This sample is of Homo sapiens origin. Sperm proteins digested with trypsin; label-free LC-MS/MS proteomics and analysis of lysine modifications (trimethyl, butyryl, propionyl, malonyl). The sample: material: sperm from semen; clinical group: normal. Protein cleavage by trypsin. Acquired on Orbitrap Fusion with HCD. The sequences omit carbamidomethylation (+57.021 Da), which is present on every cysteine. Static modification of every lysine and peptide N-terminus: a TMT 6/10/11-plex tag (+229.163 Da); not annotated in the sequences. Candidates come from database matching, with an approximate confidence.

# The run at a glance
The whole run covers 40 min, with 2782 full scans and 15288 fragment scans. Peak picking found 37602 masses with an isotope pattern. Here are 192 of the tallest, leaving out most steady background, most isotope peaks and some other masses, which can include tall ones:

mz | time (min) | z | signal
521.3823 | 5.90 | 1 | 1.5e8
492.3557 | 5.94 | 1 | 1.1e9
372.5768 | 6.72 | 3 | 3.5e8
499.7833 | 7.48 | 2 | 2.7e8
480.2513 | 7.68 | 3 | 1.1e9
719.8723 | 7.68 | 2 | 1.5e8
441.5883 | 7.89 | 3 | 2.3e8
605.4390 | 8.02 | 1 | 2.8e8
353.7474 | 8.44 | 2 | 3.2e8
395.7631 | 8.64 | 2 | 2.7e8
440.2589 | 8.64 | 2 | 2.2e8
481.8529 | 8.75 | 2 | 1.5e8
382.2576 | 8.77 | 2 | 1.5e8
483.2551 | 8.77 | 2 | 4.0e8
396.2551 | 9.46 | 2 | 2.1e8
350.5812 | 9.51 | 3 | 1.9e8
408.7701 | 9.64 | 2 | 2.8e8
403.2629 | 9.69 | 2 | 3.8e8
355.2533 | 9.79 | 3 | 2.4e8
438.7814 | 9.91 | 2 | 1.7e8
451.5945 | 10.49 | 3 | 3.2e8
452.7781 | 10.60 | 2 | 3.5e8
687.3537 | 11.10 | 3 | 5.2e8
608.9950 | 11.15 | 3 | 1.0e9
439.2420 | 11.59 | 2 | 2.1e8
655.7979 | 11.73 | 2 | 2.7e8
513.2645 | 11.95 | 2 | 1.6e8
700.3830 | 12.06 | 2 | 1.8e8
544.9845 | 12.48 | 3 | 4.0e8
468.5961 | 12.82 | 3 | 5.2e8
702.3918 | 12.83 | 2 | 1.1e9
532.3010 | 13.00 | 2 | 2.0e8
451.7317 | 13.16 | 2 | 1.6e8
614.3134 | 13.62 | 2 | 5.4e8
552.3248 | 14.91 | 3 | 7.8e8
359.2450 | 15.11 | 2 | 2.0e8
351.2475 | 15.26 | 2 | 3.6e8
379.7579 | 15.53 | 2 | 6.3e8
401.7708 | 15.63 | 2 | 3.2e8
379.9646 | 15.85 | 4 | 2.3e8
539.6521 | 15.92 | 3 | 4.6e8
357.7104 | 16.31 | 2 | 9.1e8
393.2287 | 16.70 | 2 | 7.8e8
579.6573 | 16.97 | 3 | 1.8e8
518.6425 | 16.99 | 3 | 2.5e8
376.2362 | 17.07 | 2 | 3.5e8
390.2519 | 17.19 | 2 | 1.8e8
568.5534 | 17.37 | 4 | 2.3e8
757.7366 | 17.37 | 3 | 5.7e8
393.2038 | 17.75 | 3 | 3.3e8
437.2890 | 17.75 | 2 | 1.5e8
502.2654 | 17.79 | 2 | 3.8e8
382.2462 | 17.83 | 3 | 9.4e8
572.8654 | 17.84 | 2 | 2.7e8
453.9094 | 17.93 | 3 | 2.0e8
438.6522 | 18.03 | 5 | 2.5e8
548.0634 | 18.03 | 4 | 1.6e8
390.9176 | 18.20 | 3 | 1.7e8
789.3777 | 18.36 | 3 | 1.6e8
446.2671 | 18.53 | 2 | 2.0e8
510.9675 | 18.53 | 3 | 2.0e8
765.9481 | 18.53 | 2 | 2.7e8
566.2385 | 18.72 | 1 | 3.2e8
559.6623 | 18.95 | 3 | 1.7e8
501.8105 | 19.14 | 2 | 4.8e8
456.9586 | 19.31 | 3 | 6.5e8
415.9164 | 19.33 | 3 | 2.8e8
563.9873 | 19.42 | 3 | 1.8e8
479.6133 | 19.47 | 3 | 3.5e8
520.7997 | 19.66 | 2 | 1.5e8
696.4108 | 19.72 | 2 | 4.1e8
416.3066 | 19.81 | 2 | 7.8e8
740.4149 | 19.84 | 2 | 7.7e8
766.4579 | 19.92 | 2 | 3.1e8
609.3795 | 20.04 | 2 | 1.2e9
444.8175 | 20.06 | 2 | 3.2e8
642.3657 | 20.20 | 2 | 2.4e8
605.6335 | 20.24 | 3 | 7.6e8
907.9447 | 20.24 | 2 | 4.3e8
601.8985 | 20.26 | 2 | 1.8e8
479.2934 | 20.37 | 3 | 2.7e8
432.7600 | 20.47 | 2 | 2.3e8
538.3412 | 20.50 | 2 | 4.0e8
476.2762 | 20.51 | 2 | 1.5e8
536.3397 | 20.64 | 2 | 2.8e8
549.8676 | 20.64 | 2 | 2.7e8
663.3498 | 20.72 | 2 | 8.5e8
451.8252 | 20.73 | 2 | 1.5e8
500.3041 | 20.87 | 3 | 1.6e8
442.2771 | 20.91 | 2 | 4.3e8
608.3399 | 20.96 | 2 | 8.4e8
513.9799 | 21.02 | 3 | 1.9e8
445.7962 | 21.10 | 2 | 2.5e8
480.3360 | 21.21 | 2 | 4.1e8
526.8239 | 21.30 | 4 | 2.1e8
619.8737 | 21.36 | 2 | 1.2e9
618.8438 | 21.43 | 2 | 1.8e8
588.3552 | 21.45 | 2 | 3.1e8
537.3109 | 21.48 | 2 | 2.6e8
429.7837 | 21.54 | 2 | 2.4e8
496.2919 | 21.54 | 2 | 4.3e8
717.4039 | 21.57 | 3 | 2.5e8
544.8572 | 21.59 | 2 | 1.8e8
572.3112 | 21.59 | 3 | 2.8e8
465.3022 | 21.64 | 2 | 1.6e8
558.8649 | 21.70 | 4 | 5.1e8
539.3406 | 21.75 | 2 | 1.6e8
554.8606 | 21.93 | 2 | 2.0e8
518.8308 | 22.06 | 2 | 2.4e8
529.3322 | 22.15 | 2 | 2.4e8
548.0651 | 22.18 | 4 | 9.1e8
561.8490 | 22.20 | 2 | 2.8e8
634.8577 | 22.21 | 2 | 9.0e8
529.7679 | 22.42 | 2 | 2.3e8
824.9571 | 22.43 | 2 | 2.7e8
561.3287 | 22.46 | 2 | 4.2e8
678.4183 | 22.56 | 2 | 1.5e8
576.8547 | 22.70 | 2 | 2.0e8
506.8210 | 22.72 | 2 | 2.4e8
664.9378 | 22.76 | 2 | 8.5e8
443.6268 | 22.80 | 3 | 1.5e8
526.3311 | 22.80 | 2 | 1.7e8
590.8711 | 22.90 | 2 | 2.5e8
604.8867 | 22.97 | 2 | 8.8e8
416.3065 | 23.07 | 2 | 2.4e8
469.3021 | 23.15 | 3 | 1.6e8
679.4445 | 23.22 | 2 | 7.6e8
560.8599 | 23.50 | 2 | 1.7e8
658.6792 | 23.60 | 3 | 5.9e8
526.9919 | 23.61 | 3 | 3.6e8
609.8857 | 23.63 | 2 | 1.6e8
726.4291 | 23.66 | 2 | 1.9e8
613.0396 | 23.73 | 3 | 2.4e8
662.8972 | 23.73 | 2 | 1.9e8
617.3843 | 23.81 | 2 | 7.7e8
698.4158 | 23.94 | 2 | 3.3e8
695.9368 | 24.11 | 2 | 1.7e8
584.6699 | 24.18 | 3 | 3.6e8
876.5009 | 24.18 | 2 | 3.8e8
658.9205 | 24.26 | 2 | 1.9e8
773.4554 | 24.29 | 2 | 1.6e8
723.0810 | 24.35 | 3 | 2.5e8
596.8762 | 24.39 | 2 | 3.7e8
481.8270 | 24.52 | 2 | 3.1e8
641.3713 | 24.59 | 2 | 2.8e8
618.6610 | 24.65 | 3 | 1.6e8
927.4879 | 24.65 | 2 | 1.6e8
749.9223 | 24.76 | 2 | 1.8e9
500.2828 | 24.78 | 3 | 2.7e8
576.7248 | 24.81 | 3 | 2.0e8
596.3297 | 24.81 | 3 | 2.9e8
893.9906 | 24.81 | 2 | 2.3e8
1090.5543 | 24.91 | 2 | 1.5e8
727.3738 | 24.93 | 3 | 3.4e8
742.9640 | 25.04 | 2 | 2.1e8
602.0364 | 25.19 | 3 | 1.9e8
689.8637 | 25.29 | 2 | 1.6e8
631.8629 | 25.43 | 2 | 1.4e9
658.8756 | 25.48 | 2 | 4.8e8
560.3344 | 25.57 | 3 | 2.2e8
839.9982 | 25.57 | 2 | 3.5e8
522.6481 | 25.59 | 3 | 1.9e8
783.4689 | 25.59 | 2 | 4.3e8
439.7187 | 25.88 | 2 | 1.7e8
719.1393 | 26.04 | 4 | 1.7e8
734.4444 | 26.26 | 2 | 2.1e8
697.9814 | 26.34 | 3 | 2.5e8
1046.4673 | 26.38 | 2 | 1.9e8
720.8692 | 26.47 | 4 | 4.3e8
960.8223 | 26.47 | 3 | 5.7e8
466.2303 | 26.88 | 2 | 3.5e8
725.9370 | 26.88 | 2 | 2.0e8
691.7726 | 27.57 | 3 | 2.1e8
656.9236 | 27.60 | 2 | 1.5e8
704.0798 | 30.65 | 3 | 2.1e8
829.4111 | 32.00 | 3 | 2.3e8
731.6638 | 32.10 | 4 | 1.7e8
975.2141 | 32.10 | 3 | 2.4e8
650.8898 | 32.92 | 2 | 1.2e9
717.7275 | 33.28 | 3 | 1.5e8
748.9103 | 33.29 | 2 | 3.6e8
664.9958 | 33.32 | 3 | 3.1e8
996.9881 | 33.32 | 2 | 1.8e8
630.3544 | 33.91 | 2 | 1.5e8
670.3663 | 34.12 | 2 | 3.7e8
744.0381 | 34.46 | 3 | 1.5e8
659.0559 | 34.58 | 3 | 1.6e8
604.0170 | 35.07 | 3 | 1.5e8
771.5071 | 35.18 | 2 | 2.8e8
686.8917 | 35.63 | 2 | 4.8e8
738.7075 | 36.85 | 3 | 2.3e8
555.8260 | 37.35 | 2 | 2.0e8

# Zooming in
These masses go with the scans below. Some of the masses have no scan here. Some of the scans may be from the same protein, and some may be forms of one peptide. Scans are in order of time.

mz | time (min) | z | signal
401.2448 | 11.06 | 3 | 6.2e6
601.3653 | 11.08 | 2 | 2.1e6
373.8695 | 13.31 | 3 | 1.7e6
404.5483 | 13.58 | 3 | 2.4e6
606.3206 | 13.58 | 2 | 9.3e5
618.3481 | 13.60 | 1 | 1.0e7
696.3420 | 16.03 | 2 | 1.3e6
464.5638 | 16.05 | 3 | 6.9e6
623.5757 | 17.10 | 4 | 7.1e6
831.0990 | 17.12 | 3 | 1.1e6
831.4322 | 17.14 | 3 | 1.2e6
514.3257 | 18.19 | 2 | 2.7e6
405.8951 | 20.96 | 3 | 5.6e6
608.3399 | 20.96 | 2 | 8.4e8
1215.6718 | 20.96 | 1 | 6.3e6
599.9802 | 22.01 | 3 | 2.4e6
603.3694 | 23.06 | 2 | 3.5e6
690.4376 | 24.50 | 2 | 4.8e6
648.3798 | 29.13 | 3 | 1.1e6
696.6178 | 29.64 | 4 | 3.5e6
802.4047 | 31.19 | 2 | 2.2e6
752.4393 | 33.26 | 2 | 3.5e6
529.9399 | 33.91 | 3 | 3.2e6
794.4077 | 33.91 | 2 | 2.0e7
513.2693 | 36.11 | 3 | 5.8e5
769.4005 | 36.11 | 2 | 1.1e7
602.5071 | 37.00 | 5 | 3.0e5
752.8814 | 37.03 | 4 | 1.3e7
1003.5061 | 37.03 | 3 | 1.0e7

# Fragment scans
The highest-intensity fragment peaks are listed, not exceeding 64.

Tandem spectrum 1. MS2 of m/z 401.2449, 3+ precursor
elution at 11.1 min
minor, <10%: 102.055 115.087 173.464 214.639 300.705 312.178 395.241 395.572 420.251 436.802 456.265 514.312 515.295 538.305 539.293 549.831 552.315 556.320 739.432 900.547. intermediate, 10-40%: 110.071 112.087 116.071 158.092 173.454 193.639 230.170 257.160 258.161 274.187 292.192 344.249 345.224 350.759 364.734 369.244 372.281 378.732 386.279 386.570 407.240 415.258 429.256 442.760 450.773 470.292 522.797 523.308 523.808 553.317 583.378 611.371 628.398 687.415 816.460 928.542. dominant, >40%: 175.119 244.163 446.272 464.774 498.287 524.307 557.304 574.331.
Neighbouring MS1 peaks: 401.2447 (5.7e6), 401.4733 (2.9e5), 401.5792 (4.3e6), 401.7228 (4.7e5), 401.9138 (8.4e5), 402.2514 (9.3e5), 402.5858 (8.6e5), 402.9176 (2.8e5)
Candidates, best first:
- REIQTAVR (99%)
Source protein: Histone H2B type 1-A (H2BC1, Q96A08) (or a close relative)
Marked peaks: 102.055 E immonium, 112.087 R-NH3 immonium, 158.092 y1-NH3, 175.119 y1, 193.639 b1 2+, 230.170 intact tag, 257.160 y2-NH3, 258.161 b2 2+, 274.187 y2, 345.224 y3, 378.732 b4 2+, 395.241 prec-H2O 3+, 395.572 prec-NH3 3+, 420.251 b5-H2O 2+, 429.256 b5 2+, 446.272 y4, 456.265 b6-NH3 2+, 464.774 b6 2+, 498.287 b2-NH3, 514.312 b7 2+, 556.320 y5-H2O, 557.304 y5-NH3, 574.331 y5, 611.371 b3-NH3, 628.398 b3, 687.415 y6, 739.432 b4-NH3, 816.460 y7, 900.547 a6, 928.542 b6

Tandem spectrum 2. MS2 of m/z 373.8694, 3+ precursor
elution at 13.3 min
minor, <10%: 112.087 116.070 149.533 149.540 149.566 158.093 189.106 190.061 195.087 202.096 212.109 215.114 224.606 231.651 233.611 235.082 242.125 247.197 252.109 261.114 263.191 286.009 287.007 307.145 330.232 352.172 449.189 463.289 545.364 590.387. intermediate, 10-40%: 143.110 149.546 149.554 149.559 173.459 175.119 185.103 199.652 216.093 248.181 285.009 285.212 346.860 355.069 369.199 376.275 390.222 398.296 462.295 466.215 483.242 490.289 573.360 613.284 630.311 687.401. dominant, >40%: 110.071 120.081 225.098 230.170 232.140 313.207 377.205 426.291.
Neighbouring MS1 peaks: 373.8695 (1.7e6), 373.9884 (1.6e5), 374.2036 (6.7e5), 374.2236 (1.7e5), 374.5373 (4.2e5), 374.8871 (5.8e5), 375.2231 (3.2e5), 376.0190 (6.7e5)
Candidates, best first:
- M(+15.99)IFNHGR (99%)
Source protein: Glomulin (GLMN, Q92990)
Marked peaks: 110.071 H immonium, 112.087 R-NH3 immonium, 120.081 F immonium, 158.093 y1-NH3, 175.119 y1, 185.103 y3 2+, 195.087 int. HG, 215.114 y2-NH3, 230.170 intact tag, 232.140 y2, 233.611 y4-NH3 2+, 242.125 y4 2+, 252.109 int. NH, 307.145 y5-NH3 2+, 352.172 y3-NH3, 369.199 y3, 377.205 b1, 426.291 b2-CH4SO, 462.295 a2, 466.215 y4-NH3, 483.242 y4, 490.289 b2, 573.360 b3-CH4SO, 613.284 y5-NH3, 630.311 y5, 687.401 b4-CH4SO

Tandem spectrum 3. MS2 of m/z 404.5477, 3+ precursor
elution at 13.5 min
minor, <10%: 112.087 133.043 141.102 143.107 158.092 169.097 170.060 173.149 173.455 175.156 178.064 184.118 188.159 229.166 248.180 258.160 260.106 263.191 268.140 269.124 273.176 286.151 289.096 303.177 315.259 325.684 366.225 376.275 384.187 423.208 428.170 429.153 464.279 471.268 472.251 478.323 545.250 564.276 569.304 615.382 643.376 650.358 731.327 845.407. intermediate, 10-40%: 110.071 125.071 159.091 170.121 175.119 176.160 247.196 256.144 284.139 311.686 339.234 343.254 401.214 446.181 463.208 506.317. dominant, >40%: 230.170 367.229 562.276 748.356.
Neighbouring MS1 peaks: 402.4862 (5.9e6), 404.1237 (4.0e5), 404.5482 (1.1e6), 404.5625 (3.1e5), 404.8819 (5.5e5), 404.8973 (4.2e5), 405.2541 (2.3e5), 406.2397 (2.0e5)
Candidates, best first:
- HPWVCQR (99%)
Source protein: Calcium/calmodulin-dependent protein kinase type II subunit gamma (CAMK2G, Q13555) (or a close relative)
Marked peaks: 110.071 H immonium, 112.087 R-NH3 immonium, 133.043 C(cam) immonium, 158.092 y1-NH3, 159.091 W immonium, 175.119 y1, 184.118 b1 2+, 230.170 intact tag, 256.144 int. PW-CO, 260.106 int. VC, 284.139 int. PW, 286.151 y2-NH3, 289.096 int. CQ, 303.177 y2, 325.684 b3 2+, 339.234 a1, 367.229 b1, 423.208 y6 2+, 446.181 y3-NH3, 463.208 y3, 464.279 b2, 545.250 y4-NH3, 562.276 y4, 650.358 b3, 731.327 y5-NH3, 748.356 y5, 845.407 y6
Likely interfering peptide: LYHPAPER, 3+, precursor 404.56. Ions: 401.214 y3, 472.251 y4, 506.317 b2, 569.304 y5, 643.376 b3

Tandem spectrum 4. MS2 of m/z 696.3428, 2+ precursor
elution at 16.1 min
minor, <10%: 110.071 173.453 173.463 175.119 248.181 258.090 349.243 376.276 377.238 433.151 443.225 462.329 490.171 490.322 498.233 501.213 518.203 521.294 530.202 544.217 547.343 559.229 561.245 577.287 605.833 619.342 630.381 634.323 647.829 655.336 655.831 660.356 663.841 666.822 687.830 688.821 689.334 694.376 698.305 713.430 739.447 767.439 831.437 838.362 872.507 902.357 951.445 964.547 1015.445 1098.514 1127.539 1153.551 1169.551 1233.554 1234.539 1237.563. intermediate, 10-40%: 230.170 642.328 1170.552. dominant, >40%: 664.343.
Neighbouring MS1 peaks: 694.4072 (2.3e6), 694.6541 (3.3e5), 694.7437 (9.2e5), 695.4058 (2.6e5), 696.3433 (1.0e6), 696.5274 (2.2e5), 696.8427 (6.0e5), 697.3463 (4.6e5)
Candidates, best first:
- FLGM(+15.99)HPCER (99%)
Source protein: Coatomer subunit gamma-1 (COPG1, Q9Y678)
Marked peaks: 110.071 H immonium, 175.119 y1, 230.170 intact tag, 349.243 a1, 377.238 b1, 462.329 a2, 490.322 b2, 544.217 y4-NH3, 547.343 b3, 561.245 y4, 630.381 b4-CH4SO, 664.343 prec-CH4SO 2+, 687.830 prec-NH3 2+, 694.376 b4, 698.305 y5, 767.439 b5-CH4SO, 831.437 b5, 838.362 y7-CH4SO, 902.357 y7, 951.445 y8-CH4SO, 1015.445 y8

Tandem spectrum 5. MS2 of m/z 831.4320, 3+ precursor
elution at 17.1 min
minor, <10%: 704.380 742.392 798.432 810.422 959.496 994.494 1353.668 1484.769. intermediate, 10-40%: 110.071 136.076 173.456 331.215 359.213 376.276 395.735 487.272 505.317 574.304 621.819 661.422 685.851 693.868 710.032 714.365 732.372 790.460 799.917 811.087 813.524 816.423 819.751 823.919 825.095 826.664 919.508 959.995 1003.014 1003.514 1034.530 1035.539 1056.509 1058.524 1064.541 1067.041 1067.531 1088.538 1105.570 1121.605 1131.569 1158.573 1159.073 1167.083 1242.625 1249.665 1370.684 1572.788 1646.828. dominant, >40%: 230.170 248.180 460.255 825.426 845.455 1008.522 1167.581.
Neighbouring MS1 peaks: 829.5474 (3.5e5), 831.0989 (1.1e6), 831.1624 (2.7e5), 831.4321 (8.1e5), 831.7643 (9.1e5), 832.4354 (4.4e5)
Candidates, best first:
- EQSGTIYLQHADEEREK selected as M+1 (99%)
Source protein: Nuclear pore glycoprotein p62 (NUP62, P37198)
Marked peaks: 110.071 H immonium, 136.076 Y immonium, 230.170 intact tag, 331.215 y3 2+, 359.213 b1, 376.276 y1, 395.735 y4 2+, 460.255 y5 2+, 487.272 b2, 505.317 y2, 574.304 b3, 621.819 y8 2+, 661.422 y3, 685.851 y9 2+, 693.868 b10 2+, 704.380 a5, 714.365 b5-H2O, 732.372 b5, 742.392 y10 2+, 790.460 y4, 823.919 y11 2+, 825.095 prec-H2O 3+, 825.426 prec-NH3 3+, 845.455 b6, 919.508 y5, 959.496 y14 2+, 959.995 y14 2+ iso1, 994.494 y15-NH3 2+, 1003.014 y15 2+, 1003.514 y15 2+ iso1, 1008.522 b7, 1034.530 y6, 1035.539 y6 iso1, 1058.524 b16 2+, 1067.041 y16 2+, 1088.538 y7-NH3, 1105.570 y7, 1121.605 b8, 1242.625 y8, 1249.665 b9, 1353.668 y9-NH3, 1370.684 y9, 1572.788 b12, 1646.828 y11

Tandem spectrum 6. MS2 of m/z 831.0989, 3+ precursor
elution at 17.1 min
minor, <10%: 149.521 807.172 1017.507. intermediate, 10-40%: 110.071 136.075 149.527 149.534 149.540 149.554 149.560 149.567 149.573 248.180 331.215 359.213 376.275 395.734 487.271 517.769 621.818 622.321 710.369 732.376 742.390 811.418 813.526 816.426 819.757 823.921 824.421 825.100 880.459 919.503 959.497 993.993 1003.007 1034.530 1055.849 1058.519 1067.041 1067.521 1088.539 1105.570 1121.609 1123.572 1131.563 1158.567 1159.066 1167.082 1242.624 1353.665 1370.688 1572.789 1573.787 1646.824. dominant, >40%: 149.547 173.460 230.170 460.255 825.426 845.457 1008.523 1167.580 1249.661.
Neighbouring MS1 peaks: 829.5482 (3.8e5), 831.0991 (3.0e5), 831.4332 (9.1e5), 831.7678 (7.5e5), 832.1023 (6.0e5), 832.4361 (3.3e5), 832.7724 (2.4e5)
Candidates, best first:
- EQSGTIYLQHADEEREK (99%)
Source protein: Nuclear pore glycoprotein p62 (NUP62, P37198)
Marked peaks: 110.071 H immonium, 136.075 Y immonium, 230.170 intact tag, 331.215 y3 2+, 359.213 b1, 376.275 y1, 395.734 y4 2+, 460.255 y5 2+, 487.271 b2, 517.769 y6 2+, 621.818 y8 2+, 622.321 y8 2+ iso1, 732.376 b5, 742.390 y10 2+, 823.921 y11 2+, 824.421 y11 2+ iso1, 825.100 prec-H2O 3+, 825.426 prec-NH3 3+, 845.457 b6, 880.459 y12 2+, 919.503 y5, 959.497 y14 2+, 993.993 b15 2+, 1003.007 y15 2+, 1008.523 b7, 1017.507 y6-NH3, 1034.530 y6, 1058.519 b16 2+, 1067.041 y16 2+, 1088.539 y7-NH3, 1105.570 y7, 1121.609 b8, 1242.624 y8, 1249.661 b9, 1353.665 y9-NH3, 1370.688 y9, 1572.789 b12, 1573.787 b12 iso1, 1646.824 y11

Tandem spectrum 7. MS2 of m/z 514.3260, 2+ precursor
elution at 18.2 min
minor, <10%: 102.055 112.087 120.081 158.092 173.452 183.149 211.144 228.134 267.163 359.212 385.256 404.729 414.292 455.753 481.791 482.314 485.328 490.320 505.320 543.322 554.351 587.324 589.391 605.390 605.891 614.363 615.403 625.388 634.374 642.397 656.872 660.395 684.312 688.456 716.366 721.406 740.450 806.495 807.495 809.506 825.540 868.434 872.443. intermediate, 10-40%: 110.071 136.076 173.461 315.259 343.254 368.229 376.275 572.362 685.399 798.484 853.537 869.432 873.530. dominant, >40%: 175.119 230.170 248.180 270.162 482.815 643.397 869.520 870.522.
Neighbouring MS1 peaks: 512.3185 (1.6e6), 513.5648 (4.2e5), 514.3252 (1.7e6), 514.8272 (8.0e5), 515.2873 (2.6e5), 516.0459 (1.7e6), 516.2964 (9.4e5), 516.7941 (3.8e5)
Candidates, best first:
- LAASAPLR (99%)
Source protein: Embryonal Fyn-associated substrate (EFS, O43281)
Marked peaks: 112.087 R-NH3 immonium, 158.092 y1-NH3, 175.119 y1, 230.170 intact tag, 315.259 a1, 343.254 b1, 368.229 y3-NH3, 385.256 y3, 414.292 b2, 485.328 b3, 505.320 prec-H2O 2+, 543.322 y5, 554.351 b4-H2O, 572.362 b4, 614.363 y6, 615.403 a5, 625.388 b5-H2O, 643.397 b5, 685.399 y7, 740.450 b6, 825.540 a7, 853.537 b7

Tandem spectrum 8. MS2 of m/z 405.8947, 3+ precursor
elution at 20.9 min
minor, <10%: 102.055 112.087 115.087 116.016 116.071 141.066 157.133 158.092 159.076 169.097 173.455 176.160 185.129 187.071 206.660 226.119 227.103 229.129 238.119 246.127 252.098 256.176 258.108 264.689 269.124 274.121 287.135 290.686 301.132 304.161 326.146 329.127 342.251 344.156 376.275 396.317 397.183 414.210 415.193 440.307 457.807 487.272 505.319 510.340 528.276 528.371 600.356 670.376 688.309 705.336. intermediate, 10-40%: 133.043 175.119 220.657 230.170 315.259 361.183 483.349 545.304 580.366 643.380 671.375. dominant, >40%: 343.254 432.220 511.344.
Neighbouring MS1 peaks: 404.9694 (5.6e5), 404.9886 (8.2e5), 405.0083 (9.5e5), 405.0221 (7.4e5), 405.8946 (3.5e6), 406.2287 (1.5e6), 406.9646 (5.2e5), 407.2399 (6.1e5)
Candidates, best first:
- IPACIAGER (99%)
Source protein: Neutrophil defensin 1 (DEFA1, P59665) (or a close relative)
Marked peaks: 102.055 E immonium, 112.087 R-NH3 immonium, 133.043 C(cam) immonium, 157.133 int. IA-CO, 158.092 y1-NH3, 159.076 int. GE-CO, 169.097 int. PA, 175.119 y1, 185.129 int. IA, 187.071 int. GE, 230.170 intact tag, 246.127 int. CI-CO, 258.108 int. AGE, 274.121 int. CI, 287.135 y2-NH3, 304.161 y2, 315.259 a1, 329.127 int. PAC, 343.254 b1, 344.156 y3-NH3, 361.183 y3, 414.210 y4-H2O, 415.193 y4-NH3, 432.220 y4, 440.307 b2, 483.349 a3, 511.344 b3, 528.276 y5-NH3, 545.304 y5, 643.380 a4, 671.375 b4, 688.309 y6-NH3, 705.336 y6

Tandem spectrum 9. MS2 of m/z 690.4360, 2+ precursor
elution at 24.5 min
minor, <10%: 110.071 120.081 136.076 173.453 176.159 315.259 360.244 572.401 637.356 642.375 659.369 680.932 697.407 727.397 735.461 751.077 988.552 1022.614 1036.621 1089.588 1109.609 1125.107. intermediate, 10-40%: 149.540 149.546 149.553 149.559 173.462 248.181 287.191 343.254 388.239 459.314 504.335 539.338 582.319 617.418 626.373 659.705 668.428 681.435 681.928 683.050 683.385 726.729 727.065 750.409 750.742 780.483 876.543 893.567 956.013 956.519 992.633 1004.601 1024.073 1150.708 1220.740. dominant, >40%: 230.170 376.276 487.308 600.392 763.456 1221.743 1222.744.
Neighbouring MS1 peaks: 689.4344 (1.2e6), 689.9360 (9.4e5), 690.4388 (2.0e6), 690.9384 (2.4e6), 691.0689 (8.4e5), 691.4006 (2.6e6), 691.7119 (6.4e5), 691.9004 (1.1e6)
Candidates, best first:
- GTVLYLQK (99%)
Source protein: PH and SEC7 domain-containing protein 3 (PSD3, Q9NYI0)
Marked peaks: 136.076 Y immonium, 230.170 intact tag, 287.191 b1, 360.244 a2, 376.276 y1, 388.239 b2, 459.314 a3, 487.308 b3, 504.335 y2, 572.401 a4, 600.392 b4, 617.418 y3, 681.435 prec-H2O 2+, 681.928 prec-NH3 2+, 735.461 a5, 763.456 b5, 780.483 y4, 876.543 b6, 893.567 y5, 992.633 y6, 1004.601 b7

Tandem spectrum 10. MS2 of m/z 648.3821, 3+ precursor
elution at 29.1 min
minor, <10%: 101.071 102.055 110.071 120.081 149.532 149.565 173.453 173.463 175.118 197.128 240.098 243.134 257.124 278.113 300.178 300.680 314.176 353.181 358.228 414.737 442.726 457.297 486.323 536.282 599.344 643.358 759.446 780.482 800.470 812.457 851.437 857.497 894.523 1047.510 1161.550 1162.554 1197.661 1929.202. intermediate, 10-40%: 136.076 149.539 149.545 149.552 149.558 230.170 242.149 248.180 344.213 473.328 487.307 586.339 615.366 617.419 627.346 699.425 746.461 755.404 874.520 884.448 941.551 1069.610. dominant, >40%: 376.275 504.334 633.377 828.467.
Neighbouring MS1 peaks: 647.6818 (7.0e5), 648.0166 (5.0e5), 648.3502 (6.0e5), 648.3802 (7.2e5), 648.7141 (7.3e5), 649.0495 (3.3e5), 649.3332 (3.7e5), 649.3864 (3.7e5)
Candidates, best first:
- QVELELQQIEQK (99%)
Source protein: Vacuolar protein sorting-associated protein 52 homolog (VPS52, Q8N1B4)
Marked peaks: 101.071 Q immonium, 102.055 E immonium, 230.170 intact tag, 242.149 int. LQ, 243.134 int. EL, 257.124 int. QQ, 358.228 b1, 376.275 y1, 457.297 b2, 486.323 y2-H2O, 487.307 y2-NH3, 504.334 y2, 586.339 b3, 615.366 y3-H2O, 633.377 y3, 699.425 b4, 746.461 y4, 800.470 a5, 828.467 b5, 857.497 y5-NH3, 874.520 y5, 941.551 b6, 1069.610 b7, 1197.661 b8
Likely interfering peptide: NPWQEYNYLQK, 3+, precursor 647.68. Ions: 617.419 y3, 627.346 b3, 755.404 b4, 780.482 y4, 884.448 b5, 894.523 y5, 1047.510 b6, 1161.550 b7

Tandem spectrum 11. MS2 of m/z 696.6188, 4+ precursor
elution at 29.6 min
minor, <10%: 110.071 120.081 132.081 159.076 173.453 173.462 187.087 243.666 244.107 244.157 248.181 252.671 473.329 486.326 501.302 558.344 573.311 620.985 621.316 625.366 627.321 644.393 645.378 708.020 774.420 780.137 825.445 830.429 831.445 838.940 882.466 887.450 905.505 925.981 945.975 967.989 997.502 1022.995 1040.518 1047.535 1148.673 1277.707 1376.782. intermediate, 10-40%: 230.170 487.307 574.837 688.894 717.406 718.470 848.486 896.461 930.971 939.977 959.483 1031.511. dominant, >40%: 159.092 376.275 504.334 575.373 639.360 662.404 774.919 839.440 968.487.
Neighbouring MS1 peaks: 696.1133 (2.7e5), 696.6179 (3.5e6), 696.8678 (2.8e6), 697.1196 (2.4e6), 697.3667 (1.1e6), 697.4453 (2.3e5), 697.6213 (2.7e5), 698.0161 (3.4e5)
Candidates, best first:
- MKPWFEVGDENSGWSAQK (99%)
Source protein: General vesicular transport factor p115 (USO1, O60763)
Marked peaks: 120.081 F immonium, 159.076 int. SA, 159.092 W immonium, 230.170 intact tag, 244.107 int. GW, 244.157 y2-NH3 2+, 252.671 y2 2+, 376.275 y1, 486.326 y2-H2O, 487.307 y2-NH3, 501.302 b4 2+, 504.334 y2, 558.344 y3-NH3, 574.837 b5 2+, 575.373 y3, 639.360 b6 2+, 644.393 y4-H2O, 645.378 y4-NH3, 662.404 y4, 688.894 b7 2+, 717.406 b8 2+, 718.470 b2, 774.919 b9 2+, 830.429 b10-H2O 2+, 839.440 b10 2+, 848.486 y5, 887.450 b11-H2O 2+, 896.461 b11 2+, 905.505 y6, 930.971 b12-H2O 2+, 939.977 b12 2+, 959.483 b13-H2O 2+, 968.487 b13 2+, 1148.673 b5, 1277.707 b6, 1376.782 b7

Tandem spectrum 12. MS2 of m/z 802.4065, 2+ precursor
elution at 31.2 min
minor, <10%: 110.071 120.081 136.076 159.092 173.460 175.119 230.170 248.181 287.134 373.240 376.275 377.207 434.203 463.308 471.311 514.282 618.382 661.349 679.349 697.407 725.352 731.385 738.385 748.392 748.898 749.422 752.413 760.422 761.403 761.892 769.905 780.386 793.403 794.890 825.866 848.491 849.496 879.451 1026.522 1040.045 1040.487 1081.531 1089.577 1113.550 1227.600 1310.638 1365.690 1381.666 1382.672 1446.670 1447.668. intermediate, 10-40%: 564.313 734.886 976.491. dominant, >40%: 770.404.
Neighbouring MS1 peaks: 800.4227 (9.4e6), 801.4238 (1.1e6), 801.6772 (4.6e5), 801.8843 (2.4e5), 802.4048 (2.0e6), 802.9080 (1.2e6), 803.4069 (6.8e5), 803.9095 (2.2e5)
Candidates, best first:
- M(+15.99)NSFVTDIFER (99%)
Source protein: Histone H2B type 1-A (H2BC1, Q96A08)
Marked peaks: 120.081 F immonium, 175.119 y1, 230.170 intact tag, 287.134 y2-NH3, 377.207 b1, 434.203 y3-NH3, 514.282 b3-CH4SO, 564.313 y4, 661.349 b4-CH4SO, 679.349 y5, 725.352 b4, 760.422 b5-CH4SO, 770.404 prec-CH4SO 2+, 780.386 y6, 793.403 prec-H2O 2+, 879.451 y7, 976.491 b7-CH4SO, 1026.522 y8, 1040.487 b7, 1089.577 b8-CH4SO, 1113.550 y9, 1227.600 y10, 1365.690 b10-CH4SO

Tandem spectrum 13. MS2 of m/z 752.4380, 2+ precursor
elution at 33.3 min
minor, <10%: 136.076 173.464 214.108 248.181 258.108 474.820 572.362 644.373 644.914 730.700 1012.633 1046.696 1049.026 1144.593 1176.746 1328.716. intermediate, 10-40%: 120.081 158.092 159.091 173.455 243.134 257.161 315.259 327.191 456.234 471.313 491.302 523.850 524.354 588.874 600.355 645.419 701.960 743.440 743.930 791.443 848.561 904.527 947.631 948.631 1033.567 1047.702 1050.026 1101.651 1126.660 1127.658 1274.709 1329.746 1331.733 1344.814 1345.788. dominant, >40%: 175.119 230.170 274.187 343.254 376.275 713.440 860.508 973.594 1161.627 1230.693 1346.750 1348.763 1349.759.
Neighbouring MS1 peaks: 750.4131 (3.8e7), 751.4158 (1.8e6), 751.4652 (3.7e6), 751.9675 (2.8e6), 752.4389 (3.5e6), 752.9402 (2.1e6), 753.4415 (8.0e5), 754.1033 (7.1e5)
Candidates, best first:
- LQELFLQEVR (99%)
Source protein: TOMM20-like protein 1 (TOMM20L, Q6UXN7)
Marked peaks: 120.081 F immonium, 158.092 y1-NH3, 175.119 y1, 230.170 intact tag, 243.134 int. EL, 257.161 y2-NH3, 258.108 int. QE, 274.187 y2, 315.259 a1, 343.254 b1, 471.313 b2, 572.362 a3, 600.355 b3, 644.373 y5, 713.440 b4, 743.440 prec-H2O 2+, 743.930 prec-NH3 2+, 791.443 y6, 860.508 b5, 904.527 y7, 973.594 b6, 1033.567 y8, 1101.651 b7, 1144.593 y9-NH3, 1161.627 y9, 1230.693 b8

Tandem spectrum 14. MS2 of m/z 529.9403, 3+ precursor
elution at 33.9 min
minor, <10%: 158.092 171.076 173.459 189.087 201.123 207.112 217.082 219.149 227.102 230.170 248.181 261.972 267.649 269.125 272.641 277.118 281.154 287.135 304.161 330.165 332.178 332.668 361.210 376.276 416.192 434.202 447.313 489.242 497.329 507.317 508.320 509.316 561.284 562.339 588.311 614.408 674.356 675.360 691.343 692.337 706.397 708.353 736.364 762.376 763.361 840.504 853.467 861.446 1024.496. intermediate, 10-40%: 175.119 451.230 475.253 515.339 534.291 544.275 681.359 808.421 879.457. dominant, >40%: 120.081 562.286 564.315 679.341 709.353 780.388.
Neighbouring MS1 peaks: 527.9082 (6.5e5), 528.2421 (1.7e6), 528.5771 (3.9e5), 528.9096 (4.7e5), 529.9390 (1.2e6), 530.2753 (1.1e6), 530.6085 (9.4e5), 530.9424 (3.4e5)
Compared with scan 12, this peptide measures about 16.00 Da lighter. Recurring here: that scan's y1, y4, y5, y6 and y7. Shifted by that mass: that scan's b1 to 361.210, b4 to 709.353, b7 to 1024.496.
Candidates, best first:
- MNSFVTDIFER (99%)
Source protein: Histone H2B type 1-A (H2BC1, Q96A08)
Marked peaks: 120.081 F immonium, 158.092 y1-NH3, 175.119 y1, 189.087 int. TD-CO, 201.123 int. VT, 217.082 int. TD, 230.170 intact tag, 277.118 int. FE, 287.135 y2-NH3, 304.161 y2, 330.165 int. TDI, 361.210 b1, 434.202 y3-NH3, 451.230 y3, 475.253 b2, 534.291 a3, 544.275 b3-H2O, 562.286 b3, 564.315 y4, 679.341 y5, 681.359 a4, 691.343 b4-H2O, 709.353 b4, 762.376 y6-H2O, 763.361 y6-NH3, 780.388 y6, 808.421 b5, 861.446 y7-H2O, 879.457 y7, 1024.496 b7

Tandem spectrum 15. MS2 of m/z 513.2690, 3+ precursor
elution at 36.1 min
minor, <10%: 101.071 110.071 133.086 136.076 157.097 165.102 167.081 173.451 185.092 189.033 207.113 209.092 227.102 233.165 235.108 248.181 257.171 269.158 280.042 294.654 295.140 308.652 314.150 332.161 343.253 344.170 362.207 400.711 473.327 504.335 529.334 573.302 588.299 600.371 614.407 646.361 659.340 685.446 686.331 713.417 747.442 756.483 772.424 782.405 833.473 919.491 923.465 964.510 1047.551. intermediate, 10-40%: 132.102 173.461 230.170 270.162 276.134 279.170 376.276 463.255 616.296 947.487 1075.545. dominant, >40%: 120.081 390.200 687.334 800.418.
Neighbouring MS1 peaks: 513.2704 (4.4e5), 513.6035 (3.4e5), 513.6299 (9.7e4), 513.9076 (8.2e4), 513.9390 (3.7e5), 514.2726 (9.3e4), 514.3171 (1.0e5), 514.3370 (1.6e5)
Candidates, best first:
- CPEALFQPSFL (90%)
- CPEAIFQPSFL (5%)
Leucine and isoleucine cannot be told apart here.
Source protein: Actin, cytoplasmic 2 (ACTG1, P63261) (or a close relative)
Marked peaks (top candidate): 101.071 Q immonium, 120.081 F immonium, 132.102 y1, 157.097 int. PS-CO, 167.081 int. PS-H2O, 185.092 int. PS, 207.113 int. SF-CO, 209.092 int. PE-H2O, 227.102 int. PE, 230.170 intact tag, 235.108 int. SF, 276.134 int. FQ, 279.170 y2, 314.150 int. PSF-H2O, 332.161 int. PSF, 362.207 a1, 390.200 b1, 463.255 y4, 573.302 y5-H2O, 588.299 a3, 616.296 b3, 659.340 a4, 687.334 b4, 772.424 a5, 782.405 b5-H2O, 800.418 b5, 919.491 a6, 947.487 b6, 1047.551 a7, 1075.545 b7

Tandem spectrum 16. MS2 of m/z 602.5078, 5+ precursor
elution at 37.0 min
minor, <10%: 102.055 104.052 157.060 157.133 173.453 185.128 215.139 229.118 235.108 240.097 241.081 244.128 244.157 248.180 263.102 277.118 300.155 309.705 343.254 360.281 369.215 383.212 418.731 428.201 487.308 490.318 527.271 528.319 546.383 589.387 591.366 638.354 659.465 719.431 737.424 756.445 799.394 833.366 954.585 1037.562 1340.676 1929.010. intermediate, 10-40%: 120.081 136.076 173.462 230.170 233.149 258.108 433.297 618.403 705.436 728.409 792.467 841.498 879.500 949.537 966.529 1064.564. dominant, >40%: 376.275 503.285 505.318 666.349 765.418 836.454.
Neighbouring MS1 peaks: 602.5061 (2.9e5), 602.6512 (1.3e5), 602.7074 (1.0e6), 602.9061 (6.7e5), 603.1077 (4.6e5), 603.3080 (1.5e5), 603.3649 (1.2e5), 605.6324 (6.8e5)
Candidates, best first:
- LCYVALDFEQEMATAASSSSLEK (99%)
Source protein: Actin, cytoplasmic 2 (ACTG1, P63261) (or a close relative)
Marked peaks: 102.055 E immonium, 104.052 M immonium, 120.081 F immonium, 136.076 Y immonium, 157.133 int. AL-CO, 185.128 int. AL, 229.118 int. LD, 230.170 intact tag, 235.108 int. DF-CO, 240.097 int. EQ-H2O, 244.128 int. ATA, 244.157 y2-H2O 2+, 258.108 int. EQ, 263.102 int. DF, 277.118 int. FE, 300.155 int. ALD, 309.705 y3 2+, 343.254 b1, 376.275 y1, 487.308 y2-H2O, 503.285 b2, 505.318 y2, 618.403 y3, 638.354 a3, 666.349 b3, 705.436 y4, 737.424 a4, 765.418 b4, 792.467 y5, 836.454 b5, 879.500 y6, 949.537 b6, 966.529 y7, 1037.562 y8, 1064.564 b7, 1340.676 b9

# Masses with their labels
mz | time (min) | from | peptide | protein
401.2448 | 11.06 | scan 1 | REIQTAVR | H2BC1 (or a close relative)
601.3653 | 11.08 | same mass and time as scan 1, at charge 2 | REIQTAVR | H2BC1 (or a close relative)
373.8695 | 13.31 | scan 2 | M(+15.99)IFNHGR | GLMN
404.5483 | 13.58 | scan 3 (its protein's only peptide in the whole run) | HPWVCQR | CAMK2G (or a close relative) (rests on one peptide)
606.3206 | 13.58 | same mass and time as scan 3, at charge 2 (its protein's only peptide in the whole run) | HPWVCQR | CAMK2G (or a close relative) (rests on one peptide)
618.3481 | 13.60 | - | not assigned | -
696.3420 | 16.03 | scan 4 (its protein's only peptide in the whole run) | FLGM(+15.99)HPCER | COPG1 (rests on one peptide)
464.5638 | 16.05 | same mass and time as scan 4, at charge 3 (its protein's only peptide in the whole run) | FLGM(+15.99)HPCER | COPG1 (rests on one peptide)
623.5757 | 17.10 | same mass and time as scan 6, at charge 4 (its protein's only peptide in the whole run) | EQSGTIYLQHADEEREK | NUP62 (rests on one peptide)
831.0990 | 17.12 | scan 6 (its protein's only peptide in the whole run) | EQSGTIYLQHADEEREK | NUP62 (rests on one peptide)
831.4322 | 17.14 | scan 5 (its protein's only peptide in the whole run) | EQSGTIYLQHADEEREK selected as M+1 | NUP62 (rests on one peptide)
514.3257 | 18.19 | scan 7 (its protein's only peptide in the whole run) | LAASAPLR | EFS (rests on one peptide)
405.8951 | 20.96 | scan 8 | IPACIAGER | DEFA1 (or a close relative)
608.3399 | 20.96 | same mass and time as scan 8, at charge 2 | IPACIAGER | DEFA1 (or a close relative)
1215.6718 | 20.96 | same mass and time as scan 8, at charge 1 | IPACIAGER | DEFA1 (or a close relative)
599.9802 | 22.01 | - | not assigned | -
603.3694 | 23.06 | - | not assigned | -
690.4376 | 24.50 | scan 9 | GTVLYLQK | PSD3
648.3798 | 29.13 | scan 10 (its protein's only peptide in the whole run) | QVELELQQIEQK | VPS52 (rests on one peptide)
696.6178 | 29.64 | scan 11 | MKPWFEVGDENSGWSAQK | USO1
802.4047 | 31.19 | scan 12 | M(+15.99)NSFVTDIFER | H2BC1
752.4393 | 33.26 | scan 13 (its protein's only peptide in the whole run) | LQELFLQEVR | TOMM20L (rests on one peptide)
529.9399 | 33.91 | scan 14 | MNSFVTDIFER | H2BC1
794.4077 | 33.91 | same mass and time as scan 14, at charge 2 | MNSFVTDIFER | H2BC1
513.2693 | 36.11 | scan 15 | CPEALFQPSFL | ACTG1 (or a close relative)
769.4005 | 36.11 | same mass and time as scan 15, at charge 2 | CPEALFQPSFL | ACTG1 (or a close relative)
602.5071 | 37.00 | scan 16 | LCYVALDFEQEMATAASSSSLEK | ACTG1 (or a close relative)
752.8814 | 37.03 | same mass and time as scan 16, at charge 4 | LCYVALDFEQEMATAASSSSLEK | ACTG1 (or a close relative)
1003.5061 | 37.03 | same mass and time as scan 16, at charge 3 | LCYVALDFEQEMATAASSSSLEK | ACTG1 (or a close relative)

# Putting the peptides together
- Scans 1, 12 and 14: 2 peptides of Histone H2B type 1-A (H2BC1, Q96A08). These scans cover residues 64-74 and 94-101 of its 127 residues. 1 of the peptides could also come from a close relative.
- Scans 15 and 16: 2 peptides of Actin, cytoplasmic 2 (ACTG1, P63261). These scans cover residues 216-238 and 257-267 of its 375 residues. Each could also come from a close relative.